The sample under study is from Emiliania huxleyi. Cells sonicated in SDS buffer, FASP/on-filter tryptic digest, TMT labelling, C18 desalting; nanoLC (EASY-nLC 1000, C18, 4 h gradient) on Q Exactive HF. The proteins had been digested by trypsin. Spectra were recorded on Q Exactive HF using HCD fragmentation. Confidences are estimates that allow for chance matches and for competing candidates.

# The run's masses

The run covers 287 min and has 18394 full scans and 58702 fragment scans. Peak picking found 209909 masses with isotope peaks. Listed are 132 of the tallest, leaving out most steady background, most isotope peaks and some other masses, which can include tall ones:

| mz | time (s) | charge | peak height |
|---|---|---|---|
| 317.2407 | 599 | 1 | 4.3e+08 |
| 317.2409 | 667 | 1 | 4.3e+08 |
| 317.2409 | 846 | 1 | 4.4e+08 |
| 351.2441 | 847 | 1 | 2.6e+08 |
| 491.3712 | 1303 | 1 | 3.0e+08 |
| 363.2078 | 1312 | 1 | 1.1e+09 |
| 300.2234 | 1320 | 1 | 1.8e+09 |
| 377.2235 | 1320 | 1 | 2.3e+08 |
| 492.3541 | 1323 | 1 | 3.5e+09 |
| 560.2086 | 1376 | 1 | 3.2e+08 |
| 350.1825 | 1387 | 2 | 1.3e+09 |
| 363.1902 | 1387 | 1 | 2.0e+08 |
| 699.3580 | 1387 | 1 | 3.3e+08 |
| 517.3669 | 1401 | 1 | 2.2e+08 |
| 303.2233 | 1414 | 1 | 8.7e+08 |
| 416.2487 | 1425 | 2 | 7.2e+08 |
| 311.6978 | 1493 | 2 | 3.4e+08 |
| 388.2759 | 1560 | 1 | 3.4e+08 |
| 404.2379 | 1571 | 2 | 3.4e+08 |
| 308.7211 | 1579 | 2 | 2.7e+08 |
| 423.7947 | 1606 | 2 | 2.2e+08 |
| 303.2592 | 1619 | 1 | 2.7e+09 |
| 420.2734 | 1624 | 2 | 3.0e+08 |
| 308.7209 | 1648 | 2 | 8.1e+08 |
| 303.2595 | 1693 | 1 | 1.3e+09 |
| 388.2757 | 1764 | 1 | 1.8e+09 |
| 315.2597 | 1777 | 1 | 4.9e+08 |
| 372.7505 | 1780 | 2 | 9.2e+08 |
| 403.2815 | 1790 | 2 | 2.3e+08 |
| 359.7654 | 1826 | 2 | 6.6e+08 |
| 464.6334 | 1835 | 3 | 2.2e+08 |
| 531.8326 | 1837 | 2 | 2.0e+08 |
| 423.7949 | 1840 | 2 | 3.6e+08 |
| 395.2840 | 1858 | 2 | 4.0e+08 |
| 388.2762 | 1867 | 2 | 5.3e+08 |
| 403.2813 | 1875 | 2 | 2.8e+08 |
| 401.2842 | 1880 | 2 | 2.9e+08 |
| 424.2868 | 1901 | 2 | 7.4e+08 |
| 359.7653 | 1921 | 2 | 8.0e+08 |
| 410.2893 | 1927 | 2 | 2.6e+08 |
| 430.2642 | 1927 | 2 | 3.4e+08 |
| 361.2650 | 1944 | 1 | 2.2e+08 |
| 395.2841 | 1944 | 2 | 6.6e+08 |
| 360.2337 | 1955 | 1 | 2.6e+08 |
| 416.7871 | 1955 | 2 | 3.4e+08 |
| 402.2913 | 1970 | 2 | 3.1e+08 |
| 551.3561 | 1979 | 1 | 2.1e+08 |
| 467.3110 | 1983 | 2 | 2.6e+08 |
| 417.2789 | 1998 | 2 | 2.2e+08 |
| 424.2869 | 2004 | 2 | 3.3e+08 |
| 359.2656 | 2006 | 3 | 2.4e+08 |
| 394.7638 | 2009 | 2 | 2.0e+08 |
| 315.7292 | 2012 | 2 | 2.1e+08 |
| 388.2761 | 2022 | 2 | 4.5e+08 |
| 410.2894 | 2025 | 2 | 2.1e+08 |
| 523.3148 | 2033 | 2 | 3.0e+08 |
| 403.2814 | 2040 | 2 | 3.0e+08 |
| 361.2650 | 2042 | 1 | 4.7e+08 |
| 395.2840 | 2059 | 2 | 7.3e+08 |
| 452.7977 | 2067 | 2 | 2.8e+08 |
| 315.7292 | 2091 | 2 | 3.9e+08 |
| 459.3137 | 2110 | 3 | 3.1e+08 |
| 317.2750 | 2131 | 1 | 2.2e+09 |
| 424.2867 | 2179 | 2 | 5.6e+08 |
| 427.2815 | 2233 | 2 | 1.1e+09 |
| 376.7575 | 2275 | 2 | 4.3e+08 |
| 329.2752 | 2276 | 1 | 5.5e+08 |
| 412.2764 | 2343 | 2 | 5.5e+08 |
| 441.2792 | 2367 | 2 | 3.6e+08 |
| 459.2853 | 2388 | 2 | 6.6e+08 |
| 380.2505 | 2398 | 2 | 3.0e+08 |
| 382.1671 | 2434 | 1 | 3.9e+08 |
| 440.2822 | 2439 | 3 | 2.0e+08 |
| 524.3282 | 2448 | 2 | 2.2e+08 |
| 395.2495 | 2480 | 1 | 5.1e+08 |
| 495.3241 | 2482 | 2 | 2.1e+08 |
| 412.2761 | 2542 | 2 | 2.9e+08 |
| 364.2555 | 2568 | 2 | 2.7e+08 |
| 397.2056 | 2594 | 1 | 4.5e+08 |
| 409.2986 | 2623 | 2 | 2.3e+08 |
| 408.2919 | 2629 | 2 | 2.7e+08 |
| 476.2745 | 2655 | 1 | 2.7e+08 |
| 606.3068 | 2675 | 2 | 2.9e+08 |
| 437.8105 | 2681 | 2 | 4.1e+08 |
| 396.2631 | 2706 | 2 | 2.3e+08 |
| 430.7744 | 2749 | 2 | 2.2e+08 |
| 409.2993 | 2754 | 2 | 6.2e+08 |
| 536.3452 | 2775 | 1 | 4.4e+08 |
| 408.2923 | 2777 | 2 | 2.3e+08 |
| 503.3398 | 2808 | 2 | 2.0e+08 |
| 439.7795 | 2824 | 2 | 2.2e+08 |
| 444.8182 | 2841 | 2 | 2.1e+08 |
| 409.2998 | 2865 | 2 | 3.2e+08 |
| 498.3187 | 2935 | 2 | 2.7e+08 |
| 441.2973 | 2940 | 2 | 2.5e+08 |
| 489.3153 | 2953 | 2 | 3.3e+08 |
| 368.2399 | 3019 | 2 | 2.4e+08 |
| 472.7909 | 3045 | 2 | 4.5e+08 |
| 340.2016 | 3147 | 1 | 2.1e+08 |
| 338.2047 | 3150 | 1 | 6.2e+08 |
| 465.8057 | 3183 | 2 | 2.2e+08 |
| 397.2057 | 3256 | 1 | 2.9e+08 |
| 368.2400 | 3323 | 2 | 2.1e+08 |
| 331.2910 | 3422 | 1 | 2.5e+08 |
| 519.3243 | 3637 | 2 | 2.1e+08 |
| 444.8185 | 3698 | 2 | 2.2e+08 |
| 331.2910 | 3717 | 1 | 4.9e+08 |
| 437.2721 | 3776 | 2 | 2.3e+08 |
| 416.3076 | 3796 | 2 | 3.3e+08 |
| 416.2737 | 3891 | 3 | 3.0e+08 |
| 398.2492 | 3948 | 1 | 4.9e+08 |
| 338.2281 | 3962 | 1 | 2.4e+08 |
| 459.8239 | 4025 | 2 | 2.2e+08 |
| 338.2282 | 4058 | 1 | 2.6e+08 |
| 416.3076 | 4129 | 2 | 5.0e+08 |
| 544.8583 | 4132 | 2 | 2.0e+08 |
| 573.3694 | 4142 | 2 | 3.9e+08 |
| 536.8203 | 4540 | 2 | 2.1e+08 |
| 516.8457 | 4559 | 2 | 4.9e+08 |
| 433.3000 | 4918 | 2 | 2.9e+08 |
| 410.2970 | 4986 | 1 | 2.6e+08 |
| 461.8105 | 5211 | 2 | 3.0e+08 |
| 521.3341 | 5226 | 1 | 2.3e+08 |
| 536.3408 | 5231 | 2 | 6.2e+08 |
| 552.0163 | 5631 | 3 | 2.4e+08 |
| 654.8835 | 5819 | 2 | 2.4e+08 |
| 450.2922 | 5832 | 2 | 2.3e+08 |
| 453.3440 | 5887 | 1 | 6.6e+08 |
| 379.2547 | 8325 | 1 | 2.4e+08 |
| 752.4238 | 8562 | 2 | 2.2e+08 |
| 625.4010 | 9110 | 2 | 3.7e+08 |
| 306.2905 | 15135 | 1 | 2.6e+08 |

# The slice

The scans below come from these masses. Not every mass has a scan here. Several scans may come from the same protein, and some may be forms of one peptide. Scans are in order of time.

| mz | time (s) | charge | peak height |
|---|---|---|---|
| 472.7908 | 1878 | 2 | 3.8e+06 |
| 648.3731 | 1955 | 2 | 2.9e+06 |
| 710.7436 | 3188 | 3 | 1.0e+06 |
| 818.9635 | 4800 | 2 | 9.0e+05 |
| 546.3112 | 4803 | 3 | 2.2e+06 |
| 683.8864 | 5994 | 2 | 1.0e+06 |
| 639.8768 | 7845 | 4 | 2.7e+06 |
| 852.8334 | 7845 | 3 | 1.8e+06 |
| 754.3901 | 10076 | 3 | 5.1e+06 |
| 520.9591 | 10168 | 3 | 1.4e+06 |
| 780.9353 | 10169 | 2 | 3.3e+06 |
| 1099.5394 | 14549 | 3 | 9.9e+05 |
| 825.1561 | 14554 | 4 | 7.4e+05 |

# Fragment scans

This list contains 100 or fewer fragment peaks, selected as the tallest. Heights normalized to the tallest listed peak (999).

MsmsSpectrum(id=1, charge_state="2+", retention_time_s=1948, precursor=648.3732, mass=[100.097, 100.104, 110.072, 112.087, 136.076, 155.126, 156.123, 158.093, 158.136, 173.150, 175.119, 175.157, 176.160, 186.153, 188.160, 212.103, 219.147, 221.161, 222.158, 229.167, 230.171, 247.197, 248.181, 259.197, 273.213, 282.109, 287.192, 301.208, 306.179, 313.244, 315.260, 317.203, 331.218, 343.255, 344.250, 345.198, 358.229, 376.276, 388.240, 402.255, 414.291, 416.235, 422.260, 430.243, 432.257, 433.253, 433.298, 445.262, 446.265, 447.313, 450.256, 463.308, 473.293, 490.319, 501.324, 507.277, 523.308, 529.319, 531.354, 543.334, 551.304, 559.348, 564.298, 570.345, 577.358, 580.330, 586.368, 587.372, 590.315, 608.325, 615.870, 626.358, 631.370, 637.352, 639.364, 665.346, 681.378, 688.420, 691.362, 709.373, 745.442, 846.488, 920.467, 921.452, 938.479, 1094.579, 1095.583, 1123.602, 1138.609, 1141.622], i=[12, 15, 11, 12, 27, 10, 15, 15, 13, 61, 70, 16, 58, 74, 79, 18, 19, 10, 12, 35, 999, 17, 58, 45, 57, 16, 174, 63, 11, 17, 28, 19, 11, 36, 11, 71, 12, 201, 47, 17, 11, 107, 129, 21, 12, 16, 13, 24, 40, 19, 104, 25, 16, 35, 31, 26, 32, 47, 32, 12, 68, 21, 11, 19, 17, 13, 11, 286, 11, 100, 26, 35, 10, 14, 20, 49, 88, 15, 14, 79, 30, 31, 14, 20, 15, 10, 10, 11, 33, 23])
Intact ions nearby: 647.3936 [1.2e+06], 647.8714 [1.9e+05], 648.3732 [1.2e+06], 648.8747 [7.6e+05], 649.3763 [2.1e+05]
Peak labels: 136.076 Imm-Y, 230.171 intact tag, 259.197 a1, 287.192 b1, 376.276 y1, 422.260 a2, 450.256 b2, 473.293 y2-NH3, 490.319 y2, 523.308 a3, 551.304 b3, 570.345 y3-NH3, 580.330 a4, 587.372 y3, 590.315 b4-H2O, 608.325 b4, 639.364 precursor-H2O++, 681.378 a5, 688.420 y4, 691.362 b5-H2O, 709.373 b5, 745.442 y5, 846.488 y6, 920.467 b7
Possible sequences:
1) [+229.1629]-GYTGTPNK[+229.1629] (secure)

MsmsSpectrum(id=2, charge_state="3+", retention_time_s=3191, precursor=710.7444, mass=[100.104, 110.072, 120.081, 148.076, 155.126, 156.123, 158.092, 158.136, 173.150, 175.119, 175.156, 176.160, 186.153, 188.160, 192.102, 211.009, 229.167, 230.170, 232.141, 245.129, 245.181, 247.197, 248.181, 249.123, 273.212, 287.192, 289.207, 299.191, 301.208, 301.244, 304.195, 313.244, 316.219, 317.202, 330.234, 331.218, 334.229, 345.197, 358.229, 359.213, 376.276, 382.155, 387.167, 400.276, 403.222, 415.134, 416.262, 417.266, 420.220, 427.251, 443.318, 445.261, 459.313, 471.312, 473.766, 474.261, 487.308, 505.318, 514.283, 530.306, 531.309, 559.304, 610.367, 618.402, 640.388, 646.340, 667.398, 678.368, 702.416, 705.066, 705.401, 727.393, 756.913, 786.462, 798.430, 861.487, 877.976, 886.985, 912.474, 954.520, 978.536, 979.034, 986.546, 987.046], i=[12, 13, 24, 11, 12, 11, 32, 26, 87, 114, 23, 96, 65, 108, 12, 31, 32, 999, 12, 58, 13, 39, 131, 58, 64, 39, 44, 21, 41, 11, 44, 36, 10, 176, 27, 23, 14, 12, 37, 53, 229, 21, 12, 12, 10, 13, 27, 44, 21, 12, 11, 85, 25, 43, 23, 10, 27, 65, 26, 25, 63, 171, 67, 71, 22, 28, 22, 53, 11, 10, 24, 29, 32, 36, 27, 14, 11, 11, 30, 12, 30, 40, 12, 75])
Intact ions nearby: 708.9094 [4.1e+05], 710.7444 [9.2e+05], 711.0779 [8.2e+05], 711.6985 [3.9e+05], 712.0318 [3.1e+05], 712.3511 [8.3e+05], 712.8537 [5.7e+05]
Peak labels: 230.170 intact tag, 289.207 a1, 317.202 b1, 376.276 y1, 417.266 a2, 427.251 b2-H2O, 445.261 b2, 487.308 y2-H2O, 505.318 y2, 531.309 a3, 559.304 b3, 618.402 y3, 702.416 y8++, 705.066 precursor-NH3+++, 705.401 precursor-NH3+++ M+1, 727.393 b5, 756.913 b10++, 786.462 y10++, 798.430 b6, 861.487 y5, 877.976 b12++, 912.474 b7
Possible sequences:
1) [+229.1629]-SQNPAANK[+229.1629]NEIEK[+229.1629] (secure)

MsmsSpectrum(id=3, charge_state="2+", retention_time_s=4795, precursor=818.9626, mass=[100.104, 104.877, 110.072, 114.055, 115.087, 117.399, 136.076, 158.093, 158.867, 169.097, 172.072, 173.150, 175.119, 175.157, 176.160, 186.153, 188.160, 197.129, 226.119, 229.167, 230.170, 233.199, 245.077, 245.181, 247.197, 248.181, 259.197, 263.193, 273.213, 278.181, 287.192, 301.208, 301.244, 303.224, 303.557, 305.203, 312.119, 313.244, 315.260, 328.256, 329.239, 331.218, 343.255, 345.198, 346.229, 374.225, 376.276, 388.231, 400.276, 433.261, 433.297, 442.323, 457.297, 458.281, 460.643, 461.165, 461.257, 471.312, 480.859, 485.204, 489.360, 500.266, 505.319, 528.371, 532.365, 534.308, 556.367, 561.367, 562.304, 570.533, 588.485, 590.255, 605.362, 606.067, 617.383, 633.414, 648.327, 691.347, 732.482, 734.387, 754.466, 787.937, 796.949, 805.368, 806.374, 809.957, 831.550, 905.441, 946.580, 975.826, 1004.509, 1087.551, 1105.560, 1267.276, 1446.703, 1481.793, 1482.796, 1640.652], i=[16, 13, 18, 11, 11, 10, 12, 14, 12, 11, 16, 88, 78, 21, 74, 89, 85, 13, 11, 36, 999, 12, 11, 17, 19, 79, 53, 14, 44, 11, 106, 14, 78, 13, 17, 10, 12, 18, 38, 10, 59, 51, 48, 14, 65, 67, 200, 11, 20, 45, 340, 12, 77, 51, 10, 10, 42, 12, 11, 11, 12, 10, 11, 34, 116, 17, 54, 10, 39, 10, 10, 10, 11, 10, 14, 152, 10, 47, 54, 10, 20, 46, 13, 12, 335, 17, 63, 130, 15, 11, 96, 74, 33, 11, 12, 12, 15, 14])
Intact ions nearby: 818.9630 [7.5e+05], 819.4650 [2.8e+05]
Peak labels: 230.170 intact tag, 245.077 internal ED, 259.197 a1, 287.192 b1, 346.229 a2, 374.225 b2, 376.276 y1, 433.261 a3, 433.297 y2, 461.257 b3, 532.365 y3, 534.308 a4, 562.304 b4, 633.414 y4, 691.347 b5, 732.482 y5, 806.374 b6, 809.957 precursor-H2O++, 831.550 y6, 905.441 b7, 946.580 y7, 1004.509 b8, 1087.551 b9-H2O, 1105.560 b9
Possible sequences:
1) [+229.1629]-GSSTEDVVTVGK[+229.1629] (secure)

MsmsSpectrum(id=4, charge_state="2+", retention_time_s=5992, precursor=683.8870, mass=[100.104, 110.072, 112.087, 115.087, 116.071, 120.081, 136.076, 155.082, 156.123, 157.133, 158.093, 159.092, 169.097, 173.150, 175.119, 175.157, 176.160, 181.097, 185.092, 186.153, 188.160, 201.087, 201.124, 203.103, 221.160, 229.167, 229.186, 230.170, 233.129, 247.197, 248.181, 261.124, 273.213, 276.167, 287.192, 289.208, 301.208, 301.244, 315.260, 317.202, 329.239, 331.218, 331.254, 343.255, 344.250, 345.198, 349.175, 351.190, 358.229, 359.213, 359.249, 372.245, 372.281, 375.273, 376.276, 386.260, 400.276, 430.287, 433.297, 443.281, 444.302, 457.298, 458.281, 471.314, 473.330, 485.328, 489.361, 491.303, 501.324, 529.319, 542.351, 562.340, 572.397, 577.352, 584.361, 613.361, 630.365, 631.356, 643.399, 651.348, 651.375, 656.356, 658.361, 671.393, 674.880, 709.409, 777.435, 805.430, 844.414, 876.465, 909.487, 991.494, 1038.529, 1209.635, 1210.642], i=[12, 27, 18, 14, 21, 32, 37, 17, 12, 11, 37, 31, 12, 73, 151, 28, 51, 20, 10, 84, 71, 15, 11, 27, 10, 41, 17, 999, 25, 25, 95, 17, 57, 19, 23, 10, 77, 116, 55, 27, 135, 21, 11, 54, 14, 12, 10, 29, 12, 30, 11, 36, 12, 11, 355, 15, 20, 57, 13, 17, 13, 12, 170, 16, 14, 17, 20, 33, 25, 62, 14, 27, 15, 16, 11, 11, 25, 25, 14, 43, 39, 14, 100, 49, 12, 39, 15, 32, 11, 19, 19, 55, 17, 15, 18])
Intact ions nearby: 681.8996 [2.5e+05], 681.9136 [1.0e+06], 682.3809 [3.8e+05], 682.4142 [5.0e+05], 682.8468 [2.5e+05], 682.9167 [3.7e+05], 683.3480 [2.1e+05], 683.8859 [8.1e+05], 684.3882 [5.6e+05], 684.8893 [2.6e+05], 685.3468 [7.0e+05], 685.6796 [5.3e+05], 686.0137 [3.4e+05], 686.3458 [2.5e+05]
Peak labels: 120.081 Imm-F, 230.170 intact tag, 301.244 a1, 329.239 b1, 359.249 y1-NH3, 376.276 y1, 430.287 a2, 458.281 b2, 491.303 y2, 501.324 a3, 529.319 b3, 562.340 y3, 630.365 a4, 658.361 b4, 674.880 precursor-H2O++, 709.409 y4, 777.435 a5, 805.430 b5, 876.465 b6, 909.487 y6, 991.494 b7, 1038.529 y7
Possible sequences:
1) [+229.1629]-VEAEFADK[+229.1629] (secure)

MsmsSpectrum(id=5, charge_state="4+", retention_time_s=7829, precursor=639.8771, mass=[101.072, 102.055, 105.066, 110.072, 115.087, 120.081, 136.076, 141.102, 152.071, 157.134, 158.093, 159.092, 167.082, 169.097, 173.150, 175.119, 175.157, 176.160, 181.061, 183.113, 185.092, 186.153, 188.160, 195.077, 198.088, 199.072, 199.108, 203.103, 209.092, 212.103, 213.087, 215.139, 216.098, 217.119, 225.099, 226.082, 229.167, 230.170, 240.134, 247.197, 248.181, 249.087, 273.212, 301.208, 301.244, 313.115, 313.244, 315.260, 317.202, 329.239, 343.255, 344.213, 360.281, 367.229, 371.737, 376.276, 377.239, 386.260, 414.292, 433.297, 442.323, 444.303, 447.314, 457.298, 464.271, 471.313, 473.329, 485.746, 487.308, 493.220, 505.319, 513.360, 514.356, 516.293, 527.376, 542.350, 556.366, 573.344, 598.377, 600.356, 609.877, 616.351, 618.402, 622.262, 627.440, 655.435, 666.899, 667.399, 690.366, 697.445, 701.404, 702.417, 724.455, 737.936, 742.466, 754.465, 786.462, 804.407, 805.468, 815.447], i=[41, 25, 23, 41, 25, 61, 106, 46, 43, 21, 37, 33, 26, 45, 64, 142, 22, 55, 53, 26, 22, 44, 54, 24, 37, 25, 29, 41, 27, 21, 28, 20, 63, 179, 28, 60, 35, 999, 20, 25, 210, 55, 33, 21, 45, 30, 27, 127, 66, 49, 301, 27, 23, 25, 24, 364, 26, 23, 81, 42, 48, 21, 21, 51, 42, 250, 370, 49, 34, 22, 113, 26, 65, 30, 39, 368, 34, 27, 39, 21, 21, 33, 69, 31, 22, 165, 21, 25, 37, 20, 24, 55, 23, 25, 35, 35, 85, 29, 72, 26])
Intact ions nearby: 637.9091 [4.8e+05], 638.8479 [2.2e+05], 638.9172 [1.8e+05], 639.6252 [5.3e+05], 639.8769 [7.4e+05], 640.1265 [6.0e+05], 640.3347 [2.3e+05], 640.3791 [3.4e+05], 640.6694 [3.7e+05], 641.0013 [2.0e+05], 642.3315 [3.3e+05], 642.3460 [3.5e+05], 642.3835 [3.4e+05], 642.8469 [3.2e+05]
Peak labels: 101.072 Imm-Q, 102.055 Imm-E, 230.170 intact tag, 240.134 internal PAA, 315.260 a1, 343.255 b1, 376.276 y1, 471.313 b2, 487.308 y2-H2O, 505.319 y2, 514.356 a3, 542.350 b3, 609.877 y6++, 618.402 y3, 627.440 a4, 655.435 b4, 666.899 y7++, 667.399 y7++ M+1, 702.417 y8++, 724.455 b5-H2O, 737.936 y9++, 742.466 b5, 786.462 y10++
Possible sequences:
1) [+229.1629]-LQALSQNPAANK[+229.1629]NEIEK[+229.1629] selected as M+1 (secure)

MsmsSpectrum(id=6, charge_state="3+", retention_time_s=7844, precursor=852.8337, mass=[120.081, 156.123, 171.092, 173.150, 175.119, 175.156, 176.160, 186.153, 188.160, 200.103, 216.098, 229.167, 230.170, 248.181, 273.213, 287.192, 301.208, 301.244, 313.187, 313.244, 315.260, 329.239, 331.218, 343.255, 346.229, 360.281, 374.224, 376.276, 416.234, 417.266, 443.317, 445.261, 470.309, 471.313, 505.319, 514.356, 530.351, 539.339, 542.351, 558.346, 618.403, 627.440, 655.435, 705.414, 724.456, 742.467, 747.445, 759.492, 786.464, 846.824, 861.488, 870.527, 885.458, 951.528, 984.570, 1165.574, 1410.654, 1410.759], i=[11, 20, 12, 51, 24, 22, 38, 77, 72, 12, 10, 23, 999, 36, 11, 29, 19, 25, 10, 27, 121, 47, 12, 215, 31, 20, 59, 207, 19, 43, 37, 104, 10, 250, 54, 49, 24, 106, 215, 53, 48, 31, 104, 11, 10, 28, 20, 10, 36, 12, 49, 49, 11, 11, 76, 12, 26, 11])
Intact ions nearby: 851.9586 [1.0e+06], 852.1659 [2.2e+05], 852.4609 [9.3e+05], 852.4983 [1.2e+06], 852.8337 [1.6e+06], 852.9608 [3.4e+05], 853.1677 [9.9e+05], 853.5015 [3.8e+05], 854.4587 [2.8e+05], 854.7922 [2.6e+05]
Peak labels: 200.103 internal QA, 216.098 internal SQ, 230.170 intact tag, 313.187 internal QAL, 315.260 a1, 343.255 b1, 374.224 y4++, 376.276 y1, 443.317 a2, 471.313 b2, 505.319 y2, 514.356 a3, 542.351 b3, 618.403 y3, 627.440 a4, 655.435 b4, 724.456 b5-H2O, 742.467 b5, 747.445 y4, 786.464 y10++, 846.824 precursor-NH3+++, 861.488 y5, 870.527 b6, 984.570 b7
Possible sequences:
1) [+229.1629]-LQALSQNPAANK[+229.1629]NEIEK[+229.1629] selected as M+1 (secure)

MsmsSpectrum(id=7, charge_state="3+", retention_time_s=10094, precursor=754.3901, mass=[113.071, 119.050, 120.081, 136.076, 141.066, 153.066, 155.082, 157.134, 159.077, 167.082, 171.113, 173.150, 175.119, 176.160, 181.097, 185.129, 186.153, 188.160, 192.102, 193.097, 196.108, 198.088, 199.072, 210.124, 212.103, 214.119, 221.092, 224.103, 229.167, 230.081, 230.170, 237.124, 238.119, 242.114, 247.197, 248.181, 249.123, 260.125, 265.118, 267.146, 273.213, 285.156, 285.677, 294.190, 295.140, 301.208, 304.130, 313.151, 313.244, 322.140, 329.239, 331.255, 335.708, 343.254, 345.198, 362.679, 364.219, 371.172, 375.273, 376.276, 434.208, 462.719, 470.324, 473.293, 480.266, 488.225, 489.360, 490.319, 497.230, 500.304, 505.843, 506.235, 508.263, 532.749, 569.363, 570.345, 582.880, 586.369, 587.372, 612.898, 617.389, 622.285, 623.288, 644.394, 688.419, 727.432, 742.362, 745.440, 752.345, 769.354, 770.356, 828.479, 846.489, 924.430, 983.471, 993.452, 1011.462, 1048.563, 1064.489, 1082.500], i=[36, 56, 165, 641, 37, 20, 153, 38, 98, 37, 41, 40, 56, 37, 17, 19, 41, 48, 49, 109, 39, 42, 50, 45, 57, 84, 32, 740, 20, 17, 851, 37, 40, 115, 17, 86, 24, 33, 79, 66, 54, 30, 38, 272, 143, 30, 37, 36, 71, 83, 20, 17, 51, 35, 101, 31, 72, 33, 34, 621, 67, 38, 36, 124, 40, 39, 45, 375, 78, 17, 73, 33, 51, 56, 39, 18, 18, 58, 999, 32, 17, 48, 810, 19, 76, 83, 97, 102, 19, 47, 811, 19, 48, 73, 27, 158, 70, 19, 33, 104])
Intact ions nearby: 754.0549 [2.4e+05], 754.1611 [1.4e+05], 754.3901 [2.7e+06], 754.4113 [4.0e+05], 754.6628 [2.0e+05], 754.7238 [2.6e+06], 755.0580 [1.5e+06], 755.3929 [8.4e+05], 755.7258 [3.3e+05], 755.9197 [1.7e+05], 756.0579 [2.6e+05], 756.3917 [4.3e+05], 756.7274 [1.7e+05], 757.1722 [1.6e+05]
Peak labels: nothing assigned
Possible sequences: not identified

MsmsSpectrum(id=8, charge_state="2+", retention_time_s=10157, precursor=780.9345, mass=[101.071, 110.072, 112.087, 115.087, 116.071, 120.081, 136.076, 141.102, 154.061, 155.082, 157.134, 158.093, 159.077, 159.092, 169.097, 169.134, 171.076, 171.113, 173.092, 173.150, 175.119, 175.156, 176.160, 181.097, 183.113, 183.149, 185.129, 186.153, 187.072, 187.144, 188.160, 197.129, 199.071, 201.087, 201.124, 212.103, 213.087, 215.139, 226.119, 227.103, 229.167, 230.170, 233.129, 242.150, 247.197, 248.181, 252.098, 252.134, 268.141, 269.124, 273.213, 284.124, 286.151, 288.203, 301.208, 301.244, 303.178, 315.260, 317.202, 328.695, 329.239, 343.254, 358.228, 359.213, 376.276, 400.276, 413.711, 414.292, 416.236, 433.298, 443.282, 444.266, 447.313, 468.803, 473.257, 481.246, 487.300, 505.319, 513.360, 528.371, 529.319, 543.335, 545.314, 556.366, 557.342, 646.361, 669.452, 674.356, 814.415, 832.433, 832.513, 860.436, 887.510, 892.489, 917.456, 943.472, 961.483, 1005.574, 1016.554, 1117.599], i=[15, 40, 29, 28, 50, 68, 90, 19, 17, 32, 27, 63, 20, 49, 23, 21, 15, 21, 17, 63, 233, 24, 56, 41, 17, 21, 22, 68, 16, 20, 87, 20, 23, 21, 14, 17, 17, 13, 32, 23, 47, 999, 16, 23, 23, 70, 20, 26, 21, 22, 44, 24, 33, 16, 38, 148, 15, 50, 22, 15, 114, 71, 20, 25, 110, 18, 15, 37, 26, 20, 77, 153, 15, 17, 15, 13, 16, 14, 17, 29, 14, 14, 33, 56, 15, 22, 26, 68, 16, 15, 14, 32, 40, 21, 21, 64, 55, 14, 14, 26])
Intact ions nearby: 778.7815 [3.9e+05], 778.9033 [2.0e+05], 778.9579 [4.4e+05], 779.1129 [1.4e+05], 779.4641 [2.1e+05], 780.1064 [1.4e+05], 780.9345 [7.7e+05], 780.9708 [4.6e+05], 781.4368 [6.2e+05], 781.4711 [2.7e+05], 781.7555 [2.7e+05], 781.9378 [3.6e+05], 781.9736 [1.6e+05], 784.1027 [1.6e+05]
Peak labels: 101.071 Imm-Q, 112.087 Imm-R-NH3, 158.093 y1-NH3, 159.092 Imm-W, 175.119 y1, 230.170 intact tag, 286.151 y2-NH3, 301.244 a1, 303.178 y2, 329.239 b1, 444.266 b2, 487.300 y4, 545.314 b3, 646.361 a4, 674.356 b4, 860.436 b5, 887.510 y7, 943.472 b6-H2O, 961.483 b6, 1016.554 y8, 1117.599 y9
Possible sequences:
1) [+229.1629]-VDTEWTIALQR (secure)
Likely interfering peptide: [+229.1629]-VNILYTAPTAIR/2 at m/z 780.97, with 288.203 y2, 443.282 b2, 556.366 b3, 557.342 y5, 669.452 b4, 832.513 b5, 892.489 y8, 1005.574 y9

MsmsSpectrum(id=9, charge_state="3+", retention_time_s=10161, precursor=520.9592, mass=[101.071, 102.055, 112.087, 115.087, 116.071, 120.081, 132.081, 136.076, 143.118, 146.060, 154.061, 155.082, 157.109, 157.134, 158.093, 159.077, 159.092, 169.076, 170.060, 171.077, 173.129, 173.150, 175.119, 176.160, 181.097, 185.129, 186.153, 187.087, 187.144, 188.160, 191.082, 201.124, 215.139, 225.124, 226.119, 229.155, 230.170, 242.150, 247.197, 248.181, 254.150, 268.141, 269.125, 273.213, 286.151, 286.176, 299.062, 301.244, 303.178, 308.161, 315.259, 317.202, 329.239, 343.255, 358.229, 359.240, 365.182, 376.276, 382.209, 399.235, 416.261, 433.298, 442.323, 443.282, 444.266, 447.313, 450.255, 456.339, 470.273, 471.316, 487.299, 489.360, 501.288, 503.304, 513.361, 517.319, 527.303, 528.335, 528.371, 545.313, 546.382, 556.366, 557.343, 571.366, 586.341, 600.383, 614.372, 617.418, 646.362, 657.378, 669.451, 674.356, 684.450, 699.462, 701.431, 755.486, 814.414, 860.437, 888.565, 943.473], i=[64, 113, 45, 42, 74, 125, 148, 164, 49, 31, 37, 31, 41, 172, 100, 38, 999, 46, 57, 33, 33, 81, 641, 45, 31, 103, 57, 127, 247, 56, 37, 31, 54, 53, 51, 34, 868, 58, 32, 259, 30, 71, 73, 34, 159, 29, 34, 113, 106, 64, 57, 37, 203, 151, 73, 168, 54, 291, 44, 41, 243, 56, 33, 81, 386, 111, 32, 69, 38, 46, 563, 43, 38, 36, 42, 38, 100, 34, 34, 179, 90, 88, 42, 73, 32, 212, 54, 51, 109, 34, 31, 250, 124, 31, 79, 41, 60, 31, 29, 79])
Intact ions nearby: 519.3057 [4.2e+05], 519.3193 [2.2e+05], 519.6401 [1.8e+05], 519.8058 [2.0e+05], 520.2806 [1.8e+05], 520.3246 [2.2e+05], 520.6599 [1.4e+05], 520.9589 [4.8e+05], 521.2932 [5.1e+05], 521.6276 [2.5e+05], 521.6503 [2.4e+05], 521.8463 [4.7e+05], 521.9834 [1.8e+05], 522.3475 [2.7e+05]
Same neutral mass as scan 8, at another charge and at about the same time. Recurring here: scan 8's b1, b2, b3, b4, b5, y1, y2 and y4.
Peak labels: 101.071 Imm-Q, 102.055 Imm-E, 112.087 Imm-R-NH3, 157.109 y1-H2O, 157.134 internal IA-CO, 158.093 y1-NH3, 159.092 Imm-W, 175.119 y1, 185.129 internal IA, 187.144 internal TI-CO, 215.139 internal TI, 230.170 intact tag, 242.150 internal LQ, 286.151 y2-NH3, 286.176 internal TIA, 301.244 a1, 303.178 y2, 329.239 b1, 399.235 y3-NH3, 416.261 y3, 444.266 b2, 470.273 y4-NH3, 487.299 y4, 517.319 a3, 527.303 b3-H2O, 545.313 b3, 600.383 y5, 646.362 a4, 674.356 b4, 701.431 y6, 860.437 b5, 943.473 b6-H2O
Possible sequences:
1) [+229.1629]-VDTEWTIALQR (secure)
Likely interfering peptide: [+229.1629]-VNILYTAPTAIR/3 at m/z 520.98, with 359.240 y3, 443.282 b2, 556.366 b3, 557.343 y5, 669.451 b4

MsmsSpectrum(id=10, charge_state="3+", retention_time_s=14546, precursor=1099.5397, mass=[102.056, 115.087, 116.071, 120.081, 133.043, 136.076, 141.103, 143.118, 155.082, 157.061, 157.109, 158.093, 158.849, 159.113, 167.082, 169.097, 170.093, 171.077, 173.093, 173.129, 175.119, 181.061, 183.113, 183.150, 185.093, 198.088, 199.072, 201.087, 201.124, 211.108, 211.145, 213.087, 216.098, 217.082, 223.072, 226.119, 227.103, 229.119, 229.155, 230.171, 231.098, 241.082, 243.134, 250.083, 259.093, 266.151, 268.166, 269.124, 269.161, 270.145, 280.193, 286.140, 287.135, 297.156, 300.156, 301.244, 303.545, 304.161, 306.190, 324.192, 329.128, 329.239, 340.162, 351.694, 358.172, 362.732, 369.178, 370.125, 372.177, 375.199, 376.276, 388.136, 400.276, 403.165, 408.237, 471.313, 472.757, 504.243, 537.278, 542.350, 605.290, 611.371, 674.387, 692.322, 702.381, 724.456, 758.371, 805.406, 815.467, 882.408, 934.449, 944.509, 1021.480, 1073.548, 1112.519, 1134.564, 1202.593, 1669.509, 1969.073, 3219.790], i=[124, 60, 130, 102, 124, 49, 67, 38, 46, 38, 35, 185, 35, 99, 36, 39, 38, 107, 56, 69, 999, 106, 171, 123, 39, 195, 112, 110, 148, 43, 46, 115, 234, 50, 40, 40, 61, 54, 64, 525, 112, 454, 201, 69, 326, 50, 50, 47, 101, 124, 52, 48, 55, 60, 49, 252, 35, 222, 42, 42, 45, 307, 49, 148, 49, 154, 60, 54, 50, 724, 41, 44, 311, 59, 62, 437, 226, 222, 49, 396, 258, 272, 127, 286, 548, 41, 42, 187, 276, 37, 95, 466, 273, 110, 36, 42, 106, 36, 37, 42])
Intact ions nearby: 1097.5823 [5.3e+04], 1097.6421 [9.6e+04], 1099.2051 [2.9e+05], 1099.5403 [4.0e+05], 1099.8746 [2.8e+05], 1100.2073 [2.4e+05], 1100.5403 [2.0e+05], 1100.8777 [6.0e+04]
Peak labels: 102.056 Imm-E, 133.043 Imm-C(cam), 157.109 y1-H2O, 158.093 y1-NH3, 173.093 internal EA-CO, 173.129 internal TV-CO, 175.119 y1, 183.113 internal TV-H2O, 198.088 internal NT-H2O, 199.072 internal SE-H2O, 201.087 internal EA, 201.124 internal TV, 211.108 internal VE-H2O, 213.087 internal TE-H2O, 216.098 internal NT, 217.082 internal SE, 229.119 internal VE, 230.171 intact tag, 231.098 internal TE, 241.082 internal EE-H2O, 243.134 internal LE, 259.093 internal EE, 286.140 internal VEG, 287.135 y2-NH3, 300.156 internal EGL, 301.244 a1, 304.161 y2, 329.239 b1, 358.172 y3-NH3, 370.125 internal EEE-H2O, 372.177 internal LEE, 375.199 y3, 388.136 internal EEE, 400.276 b2, 403.165 internal C[+57.0215]LE, 471.313 b3, 504.243 y4, 542.350 b4, 605.290 y5, 674.387 a5, 692.322 y6, 702.381 b5, 805.406 y7, 815.467 b6, 934.449 y8, 944.509 b7, 1021.480 y9, 1073.548 b8, 1134.564 y10, 1202.593 b9
Possible sequences:
1) [+229.1629]-VAAAC[+57.0215]LEEEC[+57.0215]SVNTVEGLISELSTEAER selected as M+1 (secure)

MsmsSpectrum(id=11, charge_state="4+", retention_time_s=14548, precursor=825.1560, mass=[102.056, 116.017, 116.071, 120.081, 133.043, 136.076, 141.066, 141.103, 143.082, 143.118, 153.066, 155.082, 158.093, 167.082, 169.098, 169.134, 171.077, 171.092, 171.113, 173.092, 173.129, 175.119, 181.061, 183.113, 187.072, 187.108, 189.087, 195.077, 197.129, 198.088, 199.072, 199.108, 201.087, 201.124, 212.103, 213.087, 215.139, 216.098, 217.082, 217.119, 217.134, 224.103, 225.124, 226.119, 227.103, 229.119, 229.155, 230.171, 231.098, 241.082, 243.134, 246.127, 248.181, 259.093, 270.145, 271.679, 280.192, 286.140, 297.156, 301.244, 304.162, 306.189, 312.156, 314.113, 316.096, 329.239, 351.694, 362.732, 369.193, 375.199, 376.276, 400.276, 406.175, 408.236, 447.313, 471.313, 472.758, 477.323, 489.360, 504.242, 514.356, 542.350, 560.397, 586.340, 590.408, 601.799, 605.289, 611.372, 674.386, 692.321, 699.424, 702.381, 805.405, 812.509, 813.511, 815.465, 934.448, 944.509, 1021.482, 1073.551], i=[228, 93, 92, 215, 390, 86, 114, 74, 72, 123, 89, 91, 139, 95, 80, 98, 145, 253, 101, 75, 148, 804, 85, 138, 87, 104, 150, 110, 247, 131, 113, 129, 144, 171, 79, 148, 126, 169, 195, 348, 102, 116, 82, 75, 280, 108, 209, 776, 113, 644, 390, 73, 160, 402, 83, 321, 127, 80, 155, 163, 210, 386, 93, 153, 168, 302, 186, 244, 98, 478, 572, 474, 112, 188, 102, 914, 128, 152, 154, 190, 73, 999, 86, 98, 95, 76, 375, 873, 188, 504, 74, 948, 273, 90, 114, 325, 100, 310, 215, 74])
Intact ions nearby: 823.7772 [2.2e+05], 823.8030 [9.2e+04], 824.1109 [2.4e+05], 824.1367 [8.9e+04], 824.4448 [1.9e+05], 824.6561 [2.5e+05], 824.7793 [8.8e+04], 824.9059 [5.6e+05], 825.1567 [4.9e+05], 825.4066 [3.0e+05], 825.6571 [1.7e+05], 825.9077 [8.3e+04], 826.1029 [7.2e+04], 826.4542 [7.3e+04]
Peak labels: 102.056 Imm-E, 133.043 Imm-C(cam), 158.093 y1-NH3, 175.119 y1, 230.171 intact tag, 286.140 internal VEG, 301.244 a1, 304.162 y2, 329.239 b1, 375.199 y3, 400.276 b2, 471.313 b3, 504.242 y4, 514.356 a4, 542.350 b4, 605.289 y5, 674.386 a5, 692.321 y6, 702.381 b5, 805.405 y7, 815.465 b6, 934.448 y8, 944.509 b7, 1021.482 y9, 1073.551 b8
Possible sequences:
1) [+229.1629]-VAAAC[+57.0215]LEEEC[+57.0215]SVNTVEGLISELSTEAER selected as M+2 (secure)

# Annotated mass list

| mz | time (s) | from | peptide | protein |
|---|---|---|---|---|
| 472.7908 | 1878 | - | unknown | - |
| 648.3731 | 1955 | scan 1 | [+229.1629]-GYTGTPNK[+229.1629] | Uncharacterized protein (A0A7S3W203) |
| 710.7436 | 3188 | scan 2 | [+229.1629]-SQNPAANK[+229.1629]NEIEK[+229.1629] | Uncharacterized protein (A0A7S3W203) |
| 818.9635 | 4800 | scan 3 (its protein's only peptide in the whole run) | [+229.1629]-GSSTEDVVTVGK[+229.1629] | Tr-type G domain-containing protein (R1DT56) (rests on one peptide) |
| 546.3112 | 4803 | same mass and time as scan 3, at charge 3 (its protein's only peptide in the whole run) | [+229.1629]-GSSTEDVVTVGK[+229.1629] | Tr-type G domain-containing protein (R1DT56) (rests on one peptide) |
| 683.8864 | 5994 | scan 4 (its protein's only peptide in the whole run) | [+229.1629]-VEAEFADK[+229.1629] | pho (rests on one peptide) |
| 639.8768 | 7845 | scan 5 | [+229.1629]-LQALSQNPAANK[+229.1629]NEIEK[+229.1629] selected as M+1 | Uncharacterized protein (A0A7S3W203) |
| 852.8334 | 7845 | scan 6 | [+229.1629]-LQALSQNPAANK[+229.1629]NEIEK[+229.1629] selected as M+1 | Uncharacterized protein (A0A7S3W203) |
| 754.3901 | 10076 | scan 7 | unknown | - |
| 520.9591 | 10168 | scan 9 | [+229.1629]-VDTEWTIALQR | Uncharacterized protein (A0A7S3W203) |
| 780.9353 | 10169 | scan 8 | [+229.1629]-VDTEWTIALQR | Uncharacterized protein (A0A7S3W203) |
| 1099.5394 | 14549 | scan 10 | [+229.1629]-VAAAC[+57.0215]LEEEC[+57.0215]SVNTVEGLISELSTEAER selected as M+1 | Uncharacterized protein (A0A7S3W203) |
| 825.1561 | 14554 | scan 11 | [+229.1629]-VAAAC[+57.0215]LEEEC[+57.0215]SVNTVEGLISELSTEAER selected as M+2 | Uncharacterized protein (A0A7S3W203) |

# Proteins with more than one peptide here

- Scans 1, 2, 5, 6, 8, 9, 10 and 11: 5 peptides of Uncharacterized protein (EHUX00137_LOCUS6387, A0A7S3W203). These scans cover residues 51-89, 111-127 and 150-157 of its 162 residues.